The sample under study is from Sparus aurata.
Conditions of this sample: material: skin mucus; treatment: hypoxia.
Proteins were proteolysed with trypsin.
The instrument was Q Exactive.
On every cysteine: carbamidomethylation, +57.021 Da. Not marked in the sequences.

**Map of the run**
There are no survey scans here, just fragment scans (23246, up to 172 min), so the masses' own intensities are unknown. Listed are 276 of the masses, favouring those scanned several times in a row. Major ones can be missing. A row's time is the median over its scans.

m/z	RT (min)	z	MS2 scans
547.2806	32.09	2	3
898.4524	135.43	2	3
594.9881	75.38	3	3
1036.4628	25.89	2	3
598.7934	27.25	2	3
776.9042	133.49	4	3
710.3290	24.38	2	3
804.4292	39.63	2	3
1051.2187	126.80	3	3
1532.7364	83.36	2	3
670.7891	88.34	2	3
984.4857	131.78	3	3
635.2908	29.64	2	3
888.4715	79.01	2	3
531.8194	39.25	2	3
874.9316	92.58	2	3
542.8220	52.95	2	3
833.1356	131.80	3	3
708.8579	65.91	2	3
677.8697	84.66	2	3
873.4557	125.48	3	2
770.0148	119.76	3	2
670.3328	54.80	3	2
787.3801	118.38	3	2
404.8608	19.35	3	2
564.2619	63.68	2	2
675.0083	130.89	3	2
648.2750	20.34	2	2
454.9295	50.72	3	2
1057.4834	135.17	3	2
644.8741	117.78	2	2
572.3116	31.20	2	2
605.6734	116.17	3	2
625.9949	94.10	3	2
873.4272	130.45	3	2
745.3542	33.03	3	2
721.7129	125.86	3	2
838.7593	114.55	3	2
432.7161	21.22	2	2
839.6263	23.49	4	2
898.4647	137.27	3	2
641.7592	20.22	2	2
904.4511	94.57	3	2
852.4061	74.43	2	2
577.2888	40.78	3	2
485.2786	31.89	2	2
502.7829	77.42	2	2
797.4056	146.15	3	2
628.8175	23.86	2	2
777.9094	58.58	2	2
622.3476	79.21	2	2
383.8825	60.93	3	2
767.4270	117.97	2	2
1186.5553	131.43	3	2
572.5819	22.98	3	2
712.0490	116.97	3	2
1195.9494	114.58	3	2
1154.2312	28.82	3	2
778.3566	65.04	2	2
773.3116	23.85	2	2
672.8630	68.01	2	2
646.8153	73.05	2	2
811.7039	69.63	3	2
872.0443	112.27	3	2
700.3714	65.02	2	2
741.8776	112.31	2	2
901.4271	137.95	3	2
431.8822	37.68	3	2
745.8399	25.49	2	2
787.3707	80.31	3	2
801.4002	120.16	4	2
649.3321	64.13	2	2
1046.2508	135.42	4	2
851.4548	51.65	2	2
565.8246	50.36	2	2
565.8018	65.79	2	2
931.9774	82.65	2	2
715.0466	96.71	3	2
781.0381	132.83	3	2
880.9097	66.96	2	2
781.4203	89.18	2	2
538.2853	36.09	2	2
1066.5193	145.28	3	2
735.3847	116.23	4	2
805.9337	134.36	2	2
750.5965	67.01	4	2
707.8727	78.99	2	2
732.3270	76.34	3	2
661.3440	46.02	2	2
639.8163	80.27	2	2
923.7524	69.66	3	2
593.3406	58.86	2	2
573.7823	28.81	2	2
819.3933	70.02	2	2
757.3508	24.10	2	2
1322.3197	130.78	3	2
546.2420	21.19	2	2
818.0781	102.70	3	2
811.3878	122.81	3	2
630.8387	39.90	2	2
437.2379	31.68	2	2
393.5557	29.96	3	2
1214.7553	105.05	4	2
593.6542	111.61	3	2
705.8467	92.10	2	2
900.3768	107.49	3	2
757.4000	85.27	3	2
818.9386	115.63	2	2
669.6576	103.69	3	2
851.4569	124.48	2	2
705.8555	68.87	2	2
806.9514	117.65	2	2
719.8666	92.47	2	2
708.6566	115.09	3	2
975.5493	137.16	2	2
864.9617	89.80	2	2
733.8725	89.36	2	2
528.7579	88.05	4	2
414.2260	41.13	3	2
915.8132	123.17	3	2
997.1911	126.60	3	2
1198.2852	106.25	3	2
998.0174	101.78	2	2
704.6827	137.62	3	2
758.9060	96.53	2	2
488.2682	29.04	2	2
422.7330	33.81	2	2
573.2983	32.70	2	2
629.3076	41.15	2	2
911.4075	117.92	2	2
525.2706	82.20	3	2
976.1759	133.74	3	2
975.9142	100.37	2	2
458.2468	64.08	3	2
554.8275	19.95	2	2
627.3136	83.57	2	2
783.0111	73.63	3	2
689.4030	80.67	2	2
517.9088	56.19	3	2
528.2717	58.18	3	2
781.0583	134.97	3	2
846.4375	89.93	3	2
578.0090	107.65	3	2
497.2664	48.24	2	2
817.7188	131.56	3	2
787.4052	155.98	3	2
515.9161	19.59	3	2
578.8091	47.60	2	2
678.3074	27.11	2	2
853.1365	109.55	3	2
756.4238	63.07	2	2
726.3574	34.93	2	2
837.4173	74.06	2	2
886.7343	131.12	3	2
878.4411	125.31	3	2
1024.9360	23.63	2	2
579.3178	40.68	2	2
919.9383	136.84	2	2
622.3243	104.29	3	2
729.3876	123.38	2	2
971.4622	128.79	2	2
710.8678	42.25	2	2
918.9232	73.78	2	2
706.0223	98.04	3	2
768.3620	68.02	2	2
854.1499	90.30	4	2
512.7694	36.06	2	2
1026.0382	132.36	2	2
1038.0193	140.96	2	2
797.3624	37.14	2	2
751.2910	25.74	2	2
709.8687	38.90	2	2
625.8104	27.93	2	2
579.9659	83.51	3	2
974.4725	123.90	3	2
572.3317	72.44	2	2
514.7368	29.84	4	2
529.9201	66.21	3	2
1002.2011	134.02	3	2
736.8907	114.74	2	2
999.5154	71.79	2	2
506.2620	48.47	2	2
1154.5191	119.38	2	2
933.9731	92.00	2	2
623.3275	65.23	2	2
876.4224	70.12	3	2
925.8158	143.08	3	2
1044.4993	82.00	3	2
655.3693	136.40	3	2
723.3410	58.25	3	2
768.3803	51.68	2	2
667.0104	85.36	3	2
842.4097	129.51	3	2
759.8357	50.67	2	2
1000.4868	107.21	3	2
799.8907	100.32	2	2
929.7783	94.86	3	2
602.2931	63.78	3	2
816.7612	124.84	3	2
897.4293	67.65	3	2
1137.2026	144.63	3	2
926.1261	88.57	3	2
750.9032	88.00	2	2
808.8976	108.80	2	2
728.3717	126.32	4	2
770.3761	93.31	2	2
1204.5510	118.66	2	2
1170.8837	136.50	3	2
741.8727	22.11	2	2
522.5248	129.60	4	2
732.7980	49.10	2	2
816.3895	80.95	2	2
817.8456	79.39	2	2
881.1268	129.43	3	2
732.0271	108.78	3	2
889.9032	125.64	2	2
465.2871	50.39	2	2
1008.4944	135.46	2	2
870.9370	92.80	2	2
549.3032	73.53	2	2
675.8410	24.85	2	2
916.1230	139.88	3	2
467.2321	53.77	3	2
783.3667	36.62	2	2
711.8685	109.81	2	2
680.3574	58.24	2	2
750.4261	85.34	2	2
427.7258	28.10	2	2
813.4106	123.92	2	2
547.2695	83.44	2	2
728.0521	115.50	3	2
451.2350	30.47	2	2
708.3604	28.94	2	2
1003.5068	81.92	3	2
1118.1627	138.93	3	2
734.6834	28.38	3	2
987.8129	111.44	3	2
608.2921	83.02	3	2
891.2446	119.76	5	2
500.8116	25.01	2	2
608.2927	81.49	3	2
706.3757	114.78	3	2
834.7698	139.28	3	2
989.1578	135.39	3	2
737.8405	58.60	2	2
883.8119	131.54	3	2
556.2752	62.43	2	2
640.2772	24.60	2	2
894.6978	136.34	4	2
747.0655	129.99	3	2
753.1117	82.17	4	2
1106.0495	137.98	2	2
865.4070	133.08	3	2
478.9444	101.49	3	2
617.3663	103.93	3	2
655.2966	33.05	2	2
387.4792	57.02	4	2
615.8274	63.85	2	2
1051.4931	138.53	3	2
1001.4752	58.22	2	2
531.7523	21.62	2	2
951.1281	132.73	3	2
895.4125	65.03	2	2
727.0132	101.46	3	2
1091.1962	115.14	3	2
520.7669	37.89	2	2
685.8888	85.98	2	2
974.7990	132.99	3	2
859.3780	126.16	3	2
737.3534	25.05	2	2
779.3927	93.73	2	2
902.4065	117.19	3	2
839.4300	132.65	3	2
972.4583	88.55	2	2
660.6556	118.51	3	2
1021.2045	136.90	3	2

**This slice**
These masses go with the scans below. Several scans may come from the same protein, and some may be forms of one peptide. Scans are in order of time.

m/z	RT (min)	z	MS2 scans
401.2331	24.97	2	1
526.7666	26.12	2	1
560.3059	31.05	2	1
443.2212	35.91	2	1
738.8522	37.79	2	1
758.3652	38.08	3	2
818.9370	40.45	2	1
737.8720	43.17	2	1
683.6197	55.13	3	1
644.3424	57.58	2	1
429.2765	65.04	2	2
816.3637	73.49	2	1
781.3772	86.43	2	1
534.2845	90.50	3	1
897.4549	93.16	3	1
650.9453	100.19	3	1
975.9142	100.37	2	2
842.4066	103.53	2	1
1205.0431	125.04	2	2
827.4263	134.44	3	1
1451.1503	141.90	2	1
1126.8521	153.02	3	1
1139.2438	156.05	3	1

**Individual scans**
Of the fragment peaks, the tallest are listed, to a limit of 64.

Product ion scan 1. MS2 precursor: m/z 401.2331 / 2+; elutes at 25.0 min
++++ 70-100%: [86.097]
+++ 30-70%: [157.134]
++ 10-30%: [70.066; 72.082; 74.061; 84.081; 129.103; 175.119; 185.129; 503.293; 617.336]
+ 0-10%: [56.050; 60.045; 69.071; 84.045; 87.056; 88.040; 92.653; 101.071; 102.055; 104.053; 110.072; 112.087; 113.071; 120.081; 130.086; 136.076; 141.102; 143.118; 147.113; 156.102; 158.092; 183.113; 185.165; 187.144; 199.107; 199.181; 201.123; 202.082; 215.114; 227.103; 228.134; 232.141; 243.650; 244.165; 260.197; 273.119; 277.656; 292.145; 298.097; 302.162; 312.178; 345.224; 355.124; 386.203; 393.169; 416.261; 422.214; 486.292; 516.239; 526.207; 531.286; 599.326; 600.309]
Proposed peptide: ALNSALGR
Reliability: 0.99
Source protein: Aminoacyl tRNA synthetase complex interacting multifunctional protein 2 (AIMP2, A0A671XE01)
Peak assignments:
m/z 175.119: y1+
m/z 232.141: y2+
m/z 345.224: y3+
m/z 416.261: y4+
m/z 503.293: y5+
m/z 617.336: y6+
m/z 185.129: b2+
m/z 386.203: b4+
m/z 158.092: y1-NH3+
m/z 215.114: y2-NH3+
m/z 599.326: y6-H2O+
m/z 600.309: y6-NH3+
m/z 157.134: a2+
m/z 202.082: internal NS
m/z 228.134: internal LN
m/z 273.119: internal NSA
m/z 60.045: imm S
m/z 86.097: imm L/I
m/z 87.056: imm N
m/z 112.087: imm R-NH3

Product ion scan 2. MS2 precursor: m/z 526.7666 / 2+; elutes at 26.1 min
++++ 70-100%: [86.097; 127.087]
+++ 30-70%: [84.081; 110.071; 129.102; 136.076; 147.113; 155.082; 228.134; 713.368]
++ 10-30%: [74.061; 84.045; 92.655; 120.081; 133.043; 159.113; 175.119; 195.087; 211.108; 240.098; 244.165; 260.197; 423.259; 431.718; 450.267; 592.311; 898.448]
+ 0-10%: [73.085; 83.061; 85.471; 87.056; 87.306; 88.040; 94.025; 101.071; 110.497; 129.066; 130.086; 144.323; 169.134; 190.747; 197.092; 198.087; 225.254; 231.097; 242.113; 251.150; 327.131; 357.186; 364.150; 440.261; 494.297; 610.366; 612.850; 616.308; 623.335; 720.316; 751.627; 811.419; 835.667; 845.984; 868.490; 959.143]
Proposed peptide: GPSSTEAYIK
Reliability: 0.99
Source protein: Phosphoinositide phospholipase C (PLCD1, A0A671XE11)
Peak assignments:
m/z 147.113: y1+
m/z 260.197: y2+
m/z 423.259: y3+
m/z 494.297: y4+
m/z 623.335: y5+
m/z 811.419: y7+
m/z 898.448: y8+
m/z 155.082: b2+
m/z 242.113: b3+
m/z 129.102: y1-H2O+
m/z 130.086: y1-NH3+
m/z 127.087: a2+
m/z 364.150: internal EAY
m/z 74.061: imm T
m/z 84.045: imm E-H2O
m/z 84.081: imm K-NH3
m/z 86.097: imm L/I
m/z 136.076: imm Y

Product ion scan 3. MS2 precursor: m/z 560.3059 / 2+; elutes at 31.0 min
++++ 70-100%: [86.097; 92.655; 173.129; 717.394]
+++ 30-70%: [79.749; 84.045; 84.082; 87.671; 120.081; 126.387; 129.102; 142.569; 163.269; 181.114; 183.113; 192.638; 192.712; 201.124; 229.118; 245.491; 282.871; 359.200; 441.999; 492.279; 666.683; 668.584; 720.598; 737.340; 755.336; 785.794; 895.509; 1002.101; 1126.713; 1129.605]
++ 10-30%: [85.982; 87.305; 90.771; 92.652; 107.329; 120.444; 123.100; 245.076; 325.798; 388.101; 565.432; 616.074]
Proposed peptide: VTTTPQTFPK
Reliability: 0.90
Source protein: Nucleolar and coiled-body phosphoprotein 1 (nolc1, A0A671YKV0)
Peak assignments:
m/z 492.279: y4+
m/z 717.394: y6+
m/z 359.200: y6++
m/z 201.124: b2+
m/z 129.102: y1-H2O+
m/z 183.113: b2-H2O+
m/z 173.129: a2+
m/z 84.045: imm Q-NH3
m/z 84.082: imm K-NH3
m/z 120.081: imm F

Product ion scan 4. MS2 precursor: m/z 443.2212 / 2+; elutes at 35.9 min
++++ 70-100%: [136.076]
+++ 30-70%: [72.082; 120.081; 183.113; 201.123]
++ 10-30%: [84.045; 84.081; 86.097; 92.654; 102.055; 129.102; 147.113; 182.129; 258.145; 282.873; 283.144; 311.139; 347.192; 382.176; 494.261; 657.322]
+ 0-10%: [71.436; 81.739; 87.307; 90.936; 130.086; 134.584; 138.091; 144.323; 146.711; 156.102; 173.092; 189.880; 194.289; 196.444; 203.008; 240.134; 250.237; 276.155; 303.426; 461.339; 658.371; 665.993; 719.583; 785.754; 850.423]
Proposed peptide: EVYFAEK
Reliability: 0.99
Source protein: LIM zinc-binding domain-containing protein (crip1, A0A671YX93)
Peak assignments:
m/z 147.113: y1+
m/z 276.155: y2+
m/z 347.192: y3+
m/z 494.261: y4+
m/z 657.322: y5+
m/z 129.102: y1-H2O+
m/z 130.086: y1-NH3+
m/z 258.145: y2-H2O+
m/z 102.055: a1+
m/z 201.123: a2+
m/z 283.144: internal YF-CO
m/z 311.139: internal YF
m/z 382.176: internal YFA
m/z 72.082: imm V
m/z 84.045: imm E-H2O
m/z 84.081: imm K-NH3
m/z 120.081: imm F
m/z 136.076: imm Y

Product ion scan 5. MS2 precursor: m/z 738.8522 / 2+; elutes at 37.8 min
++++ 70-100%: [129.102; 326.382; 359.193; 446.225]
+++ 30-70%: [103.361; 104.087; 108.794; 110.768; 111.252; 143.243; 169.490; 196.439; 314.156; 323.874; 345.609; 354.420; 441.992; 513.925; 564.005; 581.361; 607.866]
Proposed peptide: SPDDPSRYISPDK
Reliability: 0.60
Source protein: phosphopyruvate hydratase (ENO1, A0A671TRG5), if the peptide is right
Peak assignments:
m/z 359.193: y3+
m/z 446.225: y4+
m/z 129.102: y1-H2O+

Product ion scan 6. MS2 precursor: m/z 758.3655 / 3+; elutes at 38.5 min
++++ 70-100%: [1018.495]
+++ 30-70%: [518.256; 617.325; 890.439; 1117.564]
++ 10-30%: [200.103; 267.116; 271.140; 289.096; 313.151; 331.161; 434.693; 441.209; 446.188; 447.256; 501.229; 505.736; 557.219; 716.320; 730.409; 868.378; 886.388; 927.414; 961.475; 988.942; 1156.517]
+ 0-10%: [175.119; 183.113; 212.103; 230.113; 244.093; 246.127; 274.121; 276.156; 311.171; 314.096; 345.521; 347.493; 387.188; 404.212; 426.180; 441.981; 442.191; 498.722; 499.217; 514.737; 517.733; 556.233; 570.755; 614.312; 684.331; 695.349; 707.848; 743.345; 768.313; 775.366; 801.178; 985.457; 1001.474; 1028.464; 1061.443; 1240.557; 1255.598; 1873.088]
Proposed peptide: AAQN[Deamidated]SKDPNTQVGACIVNQEK
Reliability: 0.95
Source protein: Deoxycytidylate deaminase (LOC115581070, A0A671W2G8)
Peak assignments:
m/z 276.156: y2+
m/z 404.212: y3+
m/z 518.256: y4+
m/z 617.325: y5+
m/z 730.409: y6+
m/z 890.439: y7+
m/z 961.475: y8+
m/z 1018.495: y9+
m/z 1117.564: y10+
m/z 271.140: b3+
m/z 716.320: b7+
m/z 927.414: b9+
m/z 1028.464: b10+
m/z 514.737: b10++
m/z 1156.517: b11+
m/z 1255.598: b12+
m/z 387.188: y3-NH3+
m/z 501.229: y4-NH3+
m/z 1001.474: y9-NH3+
m/z 614.312: y11-H2O++
m/z 200.103: internal AQ
m/z 212.103: internal PN
m/z 230.113: internal TQ
m/z 244.093: internal QN[Deamidated]
m/z 246.127: internal CI-CO
m/z 274.121: internal CI
m/z 289.096: internal GAC
m/z 313.151: internal PNT
m/z 331.161: internal N[Deamidated]SK
m/z 441.209: internal PNTQ
m/z 446.188: internal N[Deamidated]SKD

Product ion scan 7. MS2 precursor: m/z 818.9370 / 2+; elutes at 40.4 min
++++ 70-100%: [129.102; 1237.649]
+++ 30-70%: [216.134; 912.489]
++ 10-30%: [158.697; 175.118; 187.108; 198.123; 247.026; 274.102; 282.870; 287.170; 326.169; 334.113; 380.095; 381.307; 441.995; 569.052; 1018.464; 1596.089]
Proposed peptide: no confident match

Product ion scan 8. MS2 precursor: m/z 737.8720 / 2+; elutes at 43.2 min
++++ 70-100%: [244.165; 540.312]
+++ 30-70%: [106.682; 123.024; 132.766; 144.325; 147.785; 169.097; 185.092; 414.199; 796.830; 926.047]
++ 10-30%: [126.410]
Proposed peptide: SPTQVQYMPAQPK
Reliability: 0.90
Source protein: LIM domain containing preferred translocation partner in lipoma (LPP, A0A671UR65)
Peak assignments:
m/z 244.165: y2+
m/z 540.312: y5+
m/z 185.092: b2+
m/z 414.199: b4+
m/z 169.097: internal PA

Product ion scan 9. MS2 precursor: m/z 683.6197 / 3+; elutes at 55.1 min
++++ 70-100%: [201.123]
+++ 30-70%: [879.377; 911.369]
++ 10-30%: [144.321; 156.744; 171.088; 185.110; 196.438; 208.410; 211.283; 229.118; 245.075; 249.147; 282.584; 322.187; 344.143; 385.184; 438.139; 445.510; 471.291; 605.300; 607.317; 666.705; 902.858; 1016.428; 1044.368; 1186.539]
Proposed peptide: DIDECETGIHNCGPEFR
Reliability: 0.90
Source protein: Fibulin-1 (FBLN1, A0A671YYH7)
Peak assignments:
m/z 322.187: y2+
m/z 605.300: y5+
m/z 879.377: y7+
m/z 1016.428: y8+
m/z 1186.539: y10+
m/z 229.118: b2+
m/z 344.143: b3+
m/z 201.123: a2+
m/z 245.075: internal DE

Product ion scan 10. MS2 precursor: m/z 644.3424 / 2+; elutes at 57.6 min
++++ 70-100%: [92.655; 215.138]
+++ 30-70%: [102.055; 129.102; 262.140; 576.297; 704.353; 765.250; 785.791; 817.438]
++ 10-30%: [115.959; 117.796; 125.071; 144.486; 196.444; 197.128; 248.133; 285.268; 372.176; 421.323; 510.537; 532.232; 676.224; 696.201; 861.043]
Proposed peptide: ELEVLQSQVDK
Reliability: 0.99
Source protein: CAP-Gly domain containing linker protein 1 (CLIP1, A0A671VVG4)
Peak assignments:
m/z 262.140: y2+
m/z 576.297: y5+
m/z 704.353: y6+
m/z 817.438: y7+
m/z 372.176: b3+
m/z 129.102: y1-H2O+
m/z 102.055: a1+
m/z 215.138: a2+

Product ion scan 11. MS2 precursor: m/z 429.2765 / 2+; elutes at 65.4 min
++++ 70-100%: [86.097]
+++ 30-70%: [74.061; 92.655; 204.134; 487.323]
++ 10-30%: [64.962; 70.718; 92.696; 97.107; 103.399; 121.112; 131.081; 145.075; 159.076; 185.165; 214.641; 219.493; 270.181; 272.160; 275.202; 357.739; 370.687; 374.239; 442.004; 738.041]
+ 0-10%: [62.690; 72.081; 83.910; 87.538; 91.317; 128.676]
Proposed peptide: ATVVLNIK
Reliability: 0.40
Source protein: Protocadherin 7 (PCDH7, A0A671W591), if the peptide is right
Peak assignments:
m/z 374.239: y3+
m/z 487.323: y4+
m/z 272.160: b3+
m/z 72.081: imm V
m/z 74.061: imm T
m/z 86.097: imm L/I

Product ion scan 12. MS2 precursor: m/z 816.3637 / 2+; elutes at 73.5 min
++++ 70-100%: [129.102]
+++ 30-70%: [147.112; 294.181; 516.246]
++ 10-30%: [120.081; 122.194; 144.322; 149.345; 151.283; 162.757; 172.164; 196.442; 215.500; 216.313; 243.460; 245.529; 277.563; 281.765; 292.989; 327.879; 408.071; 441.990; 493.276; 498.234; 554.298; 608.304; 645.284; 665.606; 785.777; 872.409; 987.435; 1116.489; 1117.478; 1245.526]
Proposed peptide: [Gln->pyro-Glu]-QFKEEDTYDAQFK
Reliability: 0.99
Source protein: Serpin B6 (LOC115569722, A0A671Z2S3)
Peak assignments:
m/z 147.112: y1+
m/z 294.181: y2+
m/z 493.276: y4+
m/z 608.304: y5+
m/z 872.409: y7+
m/z 987.435: y8+
m/z 1116.489: y9+
m/z 1245.526: y10+
m/z 516.246: b4+
m/z 645.284: b5+
m/z 129.102: y1-H2O+
m/z 498.234: b4-H2O+
m/z 120.081: imm F

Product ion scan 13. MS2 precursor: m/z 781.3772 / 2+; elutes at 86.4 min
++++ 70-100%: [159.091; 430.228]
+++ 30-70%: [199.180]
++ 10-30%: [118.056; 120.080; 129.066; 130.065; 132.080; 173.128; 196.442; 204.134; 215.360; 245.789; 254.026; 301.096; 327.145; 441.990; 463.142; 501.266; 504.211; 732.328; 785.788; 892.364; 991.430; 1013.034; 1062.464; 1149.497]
Proposed peptide: LLWSAVCCAAPEGK
Reliability: 0.99
Source protein: INO80 complex subunit E (si:ch73-54f23.2, A0A671YJC8)
Peak assignments:
m/z 204.134: y2+
m/z 430.228: y4+
m/z 501.266: y5+
m/z 732.328: y7+
m/z 892.364: y8+
m/z 991.430: y9+
m/z 1062.464: y10+
m/z 1149.497: y11+
m/z 199.180: a2+
m/z 463.142: internal CCAA
m/z 159.091: imm W

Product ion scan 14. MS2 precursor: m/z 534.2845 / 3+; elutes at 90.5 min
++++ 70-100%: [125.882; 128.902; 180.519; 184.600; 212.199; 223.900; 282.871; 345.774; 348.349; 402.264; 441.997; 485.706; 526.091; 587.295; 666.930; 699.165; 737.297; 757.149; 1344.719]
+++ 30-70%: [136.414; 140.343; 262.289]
Proposed peptide: unidentified

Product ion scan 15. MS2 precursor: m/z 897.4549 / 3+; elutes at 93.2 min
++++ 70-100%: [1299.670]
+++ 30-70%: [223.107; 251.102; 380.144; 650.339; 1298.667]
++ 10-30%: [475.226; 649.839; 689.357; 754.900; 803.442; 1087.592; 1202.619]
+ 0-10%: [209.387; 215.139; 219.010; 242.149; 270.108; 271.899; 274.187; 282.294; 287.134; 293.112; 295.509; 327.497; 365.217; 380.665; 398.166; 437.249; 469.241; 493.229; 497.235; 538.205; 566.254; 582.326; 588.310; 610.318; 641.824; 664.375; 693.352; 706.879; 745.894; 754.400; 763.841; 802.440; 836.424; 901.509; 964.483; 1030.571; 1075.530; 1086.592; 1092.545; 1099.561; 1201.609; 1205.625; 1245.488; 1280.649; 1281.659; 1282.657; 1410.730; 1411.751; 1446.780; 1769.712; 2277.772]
Proposed peptide: YRQQFNSLDKQM[Oxidation]IGYLTGQQ[Deamidated]VR
Reliability: 0.30
Not ruled out: YRQQFNSLDKQM[Oxidation]IGYLTGQ[Deamidated]QVR (0.25)
The site of the modification is ambiguous.
Source protein: Intersectin 2b (ITSN2, A0A671UZT7), if the peptide is right
Peak assignments (first sequence):
m/z 274.187: y2+
m/z 588.310: y5+
m/z 689.357: y6+
m/z 802.440: y7+
m/z 1282.657: y11+
m/z 641.824: y11++
m/z 1280.649: b10+

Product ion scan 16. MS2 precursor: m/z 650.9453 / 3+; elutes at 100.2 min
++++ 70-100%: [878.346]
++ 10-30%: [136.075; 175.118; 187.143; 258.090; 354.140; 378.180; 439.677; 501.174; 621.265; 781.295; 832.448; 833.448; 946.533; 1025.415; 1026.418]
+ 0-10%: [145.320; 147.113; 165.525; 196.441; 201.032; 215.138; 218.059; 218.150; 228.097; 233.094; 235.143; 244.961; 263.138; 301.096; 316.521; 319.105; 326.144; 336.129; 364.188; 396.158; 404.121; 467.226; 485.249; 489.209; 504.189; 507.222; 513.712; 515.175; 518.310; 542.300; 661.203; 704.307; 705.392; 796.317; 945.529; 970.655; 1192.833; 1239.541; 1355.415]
Proposed peptide: GCTMYVTLFPCNECAK
Reliability: 0.99
Source protein: Deoxycytidylate deaminase (LOC115581070, A0A671W2G8)
Peak assignments:
m/z 147.113: y1+
m/z 218.150: y2+
m/z 378.180: y3+
m/z 507.222: y4+
m/z 621.265: y5+
m/z 781.295: y6+
m/z 878.346: y7+
m/z 439.677: y7++
m/z 1025.415: y8+
m/z 1239.541: y10+
m/z 218.059: b2+
m/z 319.105: b3+
m/z 489.209: y4-H2O+
m/z 301.096: b3-H2O+
m/z 187.143: internal TL-CO
m/z 215.138: internal TL
m/z 233.094: internal TM
m/z 235.143: internal YV-CO
m/z 258.090: internal PC
m/z 263.138: internal YV
m/z 364.188: internal YVT
m/z 396.158: internal TMY
m/z 404.121: internal CNE
m/z 501.174: internal PCNE
m/z 661.203: internal PCNEC
m/z 136.075: imm Y
m/z 1026.418: y8+ isotope

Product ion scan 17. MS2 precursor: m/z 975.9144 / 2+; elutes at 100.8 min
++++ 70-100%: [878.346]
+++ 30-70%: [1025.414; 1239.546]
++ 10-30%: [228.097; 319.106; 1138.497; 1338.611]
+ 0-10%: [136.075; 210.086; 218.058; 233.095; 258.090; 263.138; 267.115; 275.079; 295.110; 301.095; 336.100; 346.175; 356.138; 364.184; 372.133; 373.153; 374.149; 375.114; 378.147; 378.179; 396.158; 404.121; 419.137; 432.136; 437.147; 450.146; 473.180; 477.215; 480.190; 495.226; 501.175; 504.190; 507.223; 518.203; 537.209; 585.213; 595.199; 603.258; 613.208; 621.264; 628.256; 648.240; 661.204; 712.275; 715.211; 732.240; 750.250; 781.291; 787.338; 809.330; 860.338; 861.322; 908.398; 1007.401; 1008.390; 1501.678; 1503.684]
The same neutral mass as scan 16, at another charge. The peaks in common include that scan's b3+, y3+, y4+, y5+, y6+, y7+, y8+ and y10+.
Proposed peptide: GCTMYVTLFPCNECAK
Reliability: 0.99
Source protein: Deoxycytidylate deaminase (LOC115581070, A0A671W2G8)
Peak assignments:
m/z 378.179: y3+
m/z 507.223: y4+
m/z 621.264: y5+
m/z 781.291: y6+
m/z 878.346: y7+
m/z 1025.414: y8+
m/z 1138.497: y9+
m/z 1239.546: y10+
m/z 1338.611: y11+
m/z 1501.678: y12+
m/z 218.058: b2+
m/z 319.106: b3+
m/z 450.146: b4+
m/z 613.208: b5+
m/z 712.275: b6+
m/z 603.258: y5-H2O+
m/z 860.338: y7-H2O+
m/z 861.322: y7-NH3+
m/z 1007.401: y8-H2O+
m/z 1008.390: y8-NH3+
m/z 301.095: b3-H2O+
m/z 432.136: b4-H2O+
m/z 595.199: b5-H2O+
m/z 908.398: b8-H2O+
m/z 585.213: a5+
m/z 233.095: internal TM
m/z 258.090: internal PC
m/z 263.138: internal YV
m/z 267.115: internal MY-CO
m/z 275.079: internal CN
m/z 295.110: internal MY
m/z 346.175: internal YVT-H2O
m/z 364.184: internal YVT
m/z 372.133: internal PCN
m/z 378.147: internal TMY-H2O
m/z 396.158: internal TMY
m/z 404.121: internal CNE
m/z 495.226: internal TMYV
m/z 501.175: internal PCNE
m/z 661.204: internal PCNEC
m/z 732.240: internal PCNECA
m/z 136.075: imm Y

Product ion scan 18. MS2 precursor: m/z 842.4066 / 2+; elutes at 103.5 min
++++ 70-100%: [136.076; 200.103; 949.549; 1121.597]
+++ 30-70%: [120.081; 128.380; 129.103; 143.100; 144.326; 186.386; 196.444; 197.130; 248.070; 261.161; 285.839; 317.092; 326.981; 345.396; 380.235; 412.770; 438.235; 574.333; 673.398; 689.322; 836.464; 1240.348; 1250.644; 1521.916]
Proposed peptide: CSSVEGDLYVLTGAGR
Reliability: 0.90
Source protein: INO80 complex subunit E (si:ch73-54f23.2, A0A671YJC8)
Peak assignments:
m/z 574.333: y6+
m/z 673.398: y7+
m/z 836.464: y8+
m/z 949.549: y9+
m/z 1121.597: y11+
m/z 1250.644: y12+
m/z 248.070: b2+
m/z 317.092: b3-H2O+
m/z 136.076: imm Y

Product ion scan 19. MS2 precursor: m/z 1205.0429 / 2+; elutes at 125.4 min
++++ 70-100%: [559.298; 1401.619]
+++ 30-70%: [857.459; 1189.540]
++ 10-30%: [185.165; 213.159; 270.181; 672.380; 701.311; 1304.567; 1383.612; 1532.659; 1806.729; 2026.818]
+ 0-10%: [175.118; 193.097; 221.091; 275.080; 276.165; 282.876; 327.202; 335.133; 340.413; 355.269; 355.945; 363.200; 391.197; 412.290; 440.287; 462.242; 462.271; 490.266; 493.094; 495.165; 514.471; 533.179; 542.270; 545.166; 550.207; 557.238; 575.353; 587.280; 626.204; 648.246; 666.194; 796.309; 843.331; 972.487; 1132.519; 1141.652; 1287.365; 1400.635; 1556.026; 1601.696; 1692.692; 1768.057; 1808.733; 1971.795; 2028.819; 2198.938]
Proposed peptide: IVGIGYNCMPN[Deamidated]GCDGQLPWTR
Reliability: 0.99
Source protein: Deoxycytidylate deaminase (LOC115581070, A0A671W2G8)
Peak assignments:
m/z 175.118: y1+
m/z 276.165: y2+
m/z 462.242: y3+
m/z 559.298: y4+
m/z 672.380: y5+
m/z 857.459: y7+
m/z 972.487: y8+
m/z 1132.519: y9+
m/z 1189.540: y10+
m/z 1304.567: y11+
m/z 1401.619: y12+
m/z 701.311: y12++
m/z 1532.659: y13+
m/z 1692.692: y14+
m/z 1806.729: y15+
m/z 2026.818: y17+
m/z 213.159: b2+
m/z 270.181: b3+
m/z 440.287: b5+
m/z 542.270: y4-NH3+
m/z 1383.612: y12-H2O+
m/z 185.165: a2+
m/z 412.290: a5+
m/z 193.097: internal GY-CO
m/z 221.091: internal GY
m/z 275.080: internal NC
m/z 327.202: internal VGIG
m/z 335.133: internal GYN
m/z 391.197: internal GIGY
m/z 495.165: internal GYNC
m/z 545.166: internal PN[Deamidated]GCD

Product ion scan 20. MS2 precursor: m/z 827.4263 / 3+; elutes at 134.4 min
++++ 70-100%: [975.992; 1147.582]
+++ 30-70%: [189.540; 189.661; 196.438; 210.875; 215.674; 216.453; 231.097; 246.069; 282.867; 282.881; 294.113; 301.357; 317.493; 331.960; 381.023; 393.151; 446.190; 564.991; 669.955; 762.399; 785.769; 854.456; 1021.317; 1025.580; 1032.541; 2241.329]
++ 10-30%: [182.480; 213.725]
Proposed peptide: SVTELNEALSNEERN[Deamidated]LLSVAYK
Reliability: 0.30
Not ruled out: SVTELNEALSN[Deamidated]EERNLLSVAYK (0.25)
The site of the modification is ambiguous.
Source protein: Tyrosine 3-monooxygenase/tryptophan 5-monooxygenase activation protein gamma (YWHAG, A0A671TPX3), if the peptide is right
Peak assignments (first sequence):
m/z 762.399: y13++
m/z 854.456: y15++
m/z 975.992: y17++
m/z 1032.541: y18++
m/z 1147.582: y20++

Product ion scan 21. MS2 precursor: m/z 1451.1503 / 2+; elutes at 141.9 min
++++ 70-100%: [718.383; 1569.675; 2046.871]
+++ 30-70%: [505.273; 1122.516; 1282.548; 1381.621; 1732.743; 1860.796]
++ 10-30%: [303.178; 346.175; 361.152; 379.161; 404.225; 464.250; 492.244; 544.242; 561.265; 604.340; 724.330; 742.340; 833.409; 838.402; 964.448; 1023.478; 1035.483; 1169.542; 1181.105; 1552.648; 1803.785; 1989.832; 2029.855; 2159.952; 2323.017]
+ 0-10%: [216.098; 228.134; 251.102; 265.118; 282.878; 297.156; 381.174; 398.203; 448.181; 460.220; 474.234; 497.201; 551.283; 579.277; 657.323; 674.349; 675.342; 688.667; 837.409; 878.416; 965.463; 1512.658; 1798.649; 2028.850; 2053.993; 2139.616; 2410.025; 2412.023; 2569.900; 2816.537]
Proposed peptide: YTNLSYIGEGAYGMVCSAMDNVTTQR
Reliability: 0.99
Source protein: Mitogen-activated protein kinase (MAPK3, A0A671UCI2)
Peak assignments:
m/z 303.178: y2+
m/z 404.225: y3+
m/z 505.273: y4+
m/z 604.340: y5+
m/z 718.383: y6+
m/z 833.409: y7+
m/z 964.448: y8+
m/z 1035.483: y9+
m/z 1122.516: y10+
m/z 1282.548: y11+
m/z 1381.621: y12+
m/z 1512.658: y13+
m/z 1569.675: y14+
m/z 1732.743: y15+
m/z 1803.785: y16+
m/z 1860.796: y17+
m/z 1989.832: y18+
m/z 2046.871: y19+
m/z 2159.952: y20+
m/z 2323.017: y21+
m/z 2410.025: y22+
m/z 265.118: b2+
m/z 379.161: b3+
m/z 492.244: b4+
m/z 579.277: b5+
m/z 742.340: b6+
m/z 1169.542: b11+
m/z 1552.648: y14-NH3+
m/z 2028.850: y19-H2O+
m/z 2029.855: y19-NH3+
m/z 361.152: b3-H2O+
m/z 474.234: b4-H2O+
m/z 561.265: b5-H2O+
m/z 724.330: b6-H2O+
m/z 837.409: b7-H2O+
m/z 838.402: b7-NH3+
m/z 1023.478: b9-H2O+
m/z 464.250: a4+
m/z 551.283: a5+
m/z 216.098: internal TN
m/z 228.134: internal NL
m/z 251.102: internal SY

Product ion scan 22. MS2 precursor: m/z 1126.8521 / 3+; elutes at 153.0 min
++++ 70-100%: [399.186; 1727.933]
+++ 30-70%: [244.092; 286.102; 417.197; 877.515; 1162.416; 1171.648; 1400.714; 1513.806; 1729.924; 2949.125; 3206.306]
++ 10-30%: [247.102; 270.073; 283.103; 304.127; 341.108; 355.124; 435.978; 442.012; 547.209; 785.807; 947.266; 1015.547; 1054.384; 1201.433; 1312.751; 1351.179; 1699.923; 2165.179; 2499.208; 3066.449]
Proposed peptide: DSTLIMQLLRDNLTLWTSDQQDDEGGEGNN
Reliability: 0.90
Source protein: Tyrosine 3-monooxygenase/tryptophan 5-monooxygenase activation protein gamma (YWHAG, A0A671TPX3)
Peak assignments:
m/z 247.102: y2+
m/z 304.127: y3+
m/z 547.209: y6+
m/z 1162.416: y11+
m/z 417.197: b4+
m/z 1015.547: b9+
m/z 1171.648: b10+
m/z 1400.714: b12+
m/z 1513.806: b13+
m/z 1727.933: b15+
m/z 286.102: b3-H2O+
m/z 399.186: b4-H2O+
m/z 244.092: internal DQ

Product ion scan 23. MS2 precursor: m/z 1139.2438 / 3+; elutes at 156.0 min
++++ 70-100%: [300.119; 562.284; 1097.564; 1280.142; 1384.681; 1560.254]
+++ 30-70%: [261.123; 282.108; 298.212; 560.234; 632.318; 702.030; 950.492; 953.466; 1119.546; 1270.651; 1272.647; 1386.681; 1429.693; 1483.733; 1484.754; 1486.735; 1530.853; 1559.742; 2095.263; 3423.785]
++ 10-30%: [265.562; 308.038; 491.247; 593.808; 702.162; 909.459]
Proposed peptide: LLAPYPSDPALATLVDSWVDTAFFQLAEGSAK, carrying a sodium ion in place of a proton (+21.982 Da) at an undetermined site
Reliability: 0.40
Source protein: Aminoacyl tRNA synthetase complex interacting multifunctional protein 2 (AIMP2, A0A671XE01), if the peptide is right
Peak assignments:
m/z 491.247: y5+
m/z 562.284: y6+
m/z 950.492: y9+
m/z 1097.564: y10+
m/z 1384.681: y13+
m/z 1483.733: y14+
m/z 1280.142: y24++
m/z 1429.693: y27++
m/z 1559.742: y29++
m/z 298.212: b3+
m/z 282.108: internal PSD-H2O
m/z 300.119: internal PSD
m/z 560.234: internal PYPSD
m/z 1560.254: y29++ isotope

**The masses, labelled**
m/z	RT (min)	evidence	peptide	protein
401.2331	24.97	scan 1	ALNSALGR	AIMP2
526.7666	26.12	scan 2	GPSSTEAYIK	PLCD1
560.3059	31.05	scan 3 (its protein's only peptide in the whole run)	VTTTPQTFPK	nolc1 (rests on one peptide)
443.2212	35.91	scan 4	EVYFAEK	crip1
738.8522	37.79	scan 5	SPDDPSRYISPDK (uncertain)	ENO1, if the peptide is right
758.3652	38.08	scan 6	AAQN[Deamidated]SKDPNTQVGACIVNQEK	Deoxycytidylate deaminase (A0A671W2G8)
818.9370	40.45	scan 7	unknown	-
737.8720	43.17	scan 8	SPTQVQYMPAQPK	LPP
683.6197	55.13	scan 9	DIDECETGIHNCGPEFR	FBLN1
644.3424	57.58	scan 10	ELEVLQSQVDK	CLIP1
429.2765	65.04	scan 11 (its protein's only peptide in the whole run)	ATVVLNIK (only a guess)	PCDH7, if the peptide is right (rests on one peptide)
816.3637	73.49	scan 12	[Gln->pyro-Glu]-QFKEEDTYDAQFK	Serpin B6 (A0A671Z2S3)
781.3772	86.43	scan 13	LLWSAVCCAAPEGK	si:ch73-54f23.2
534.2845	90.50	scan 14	unknown	-
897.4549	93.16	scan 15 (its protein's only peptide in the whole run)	YRQQFNSLDKQM[Oxidation]IGYLTGQQ[Deamidated]VR (only a guess)	ITSN2, if the peptide is right (rests on one peptide)
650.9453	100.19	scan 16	GCTMYVTLFPCNECAK	Deoxycytidylate deaminase (A0A671W2G8)
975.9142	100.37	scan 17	GCTMYVTLFPCNECAK	Deoxycytidylate deaminase (A0A671W2G8)
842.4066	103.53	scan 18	CSSVEGDLYVLTGAGR	si:ch73-54f23.2
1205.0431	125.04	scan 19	IVGIGYNCMPN[Deamidated]GCDGQLPWTR	Deoxycytidylate deaminase (A0A671W2G8)
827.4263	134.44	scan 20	SVTELNEALSNEERN[Deamidated]LLSVAYK (only a guess)	YWHAG, if the peptide is right
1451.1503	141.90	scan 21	YTNLSYIGEGAYGMVCSAMDNVTTQR	MAPK3
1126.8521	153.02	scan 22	DSTLIMQLLRDNLTLWTSDQQDDEGGEGNN	YWHAG
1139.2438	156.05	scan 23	LLAPYPSDPALATLVDSWVDTAFFQLAEGSAK, carrying a sodium ion in place of a proton (+21.982 Da) at an undetermined site (only a guess)	AIMP2, if the peptide is right

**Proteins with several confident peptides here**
- Scans 6, 16, 17 and 19: 3 peptides of Deoxycytidylate deaminase (LOC115581070, A0A671W2G8). These scans cover residues 11-31, 33-53 and 84-99 of its 141 residues.
- Scans 13 and 18: 2 peptides of INO80 complex subunit E (si:ch73-54f23.2, A0A671YJC8). These scans cover residues 150-165 and 180-193 of its 508 residues.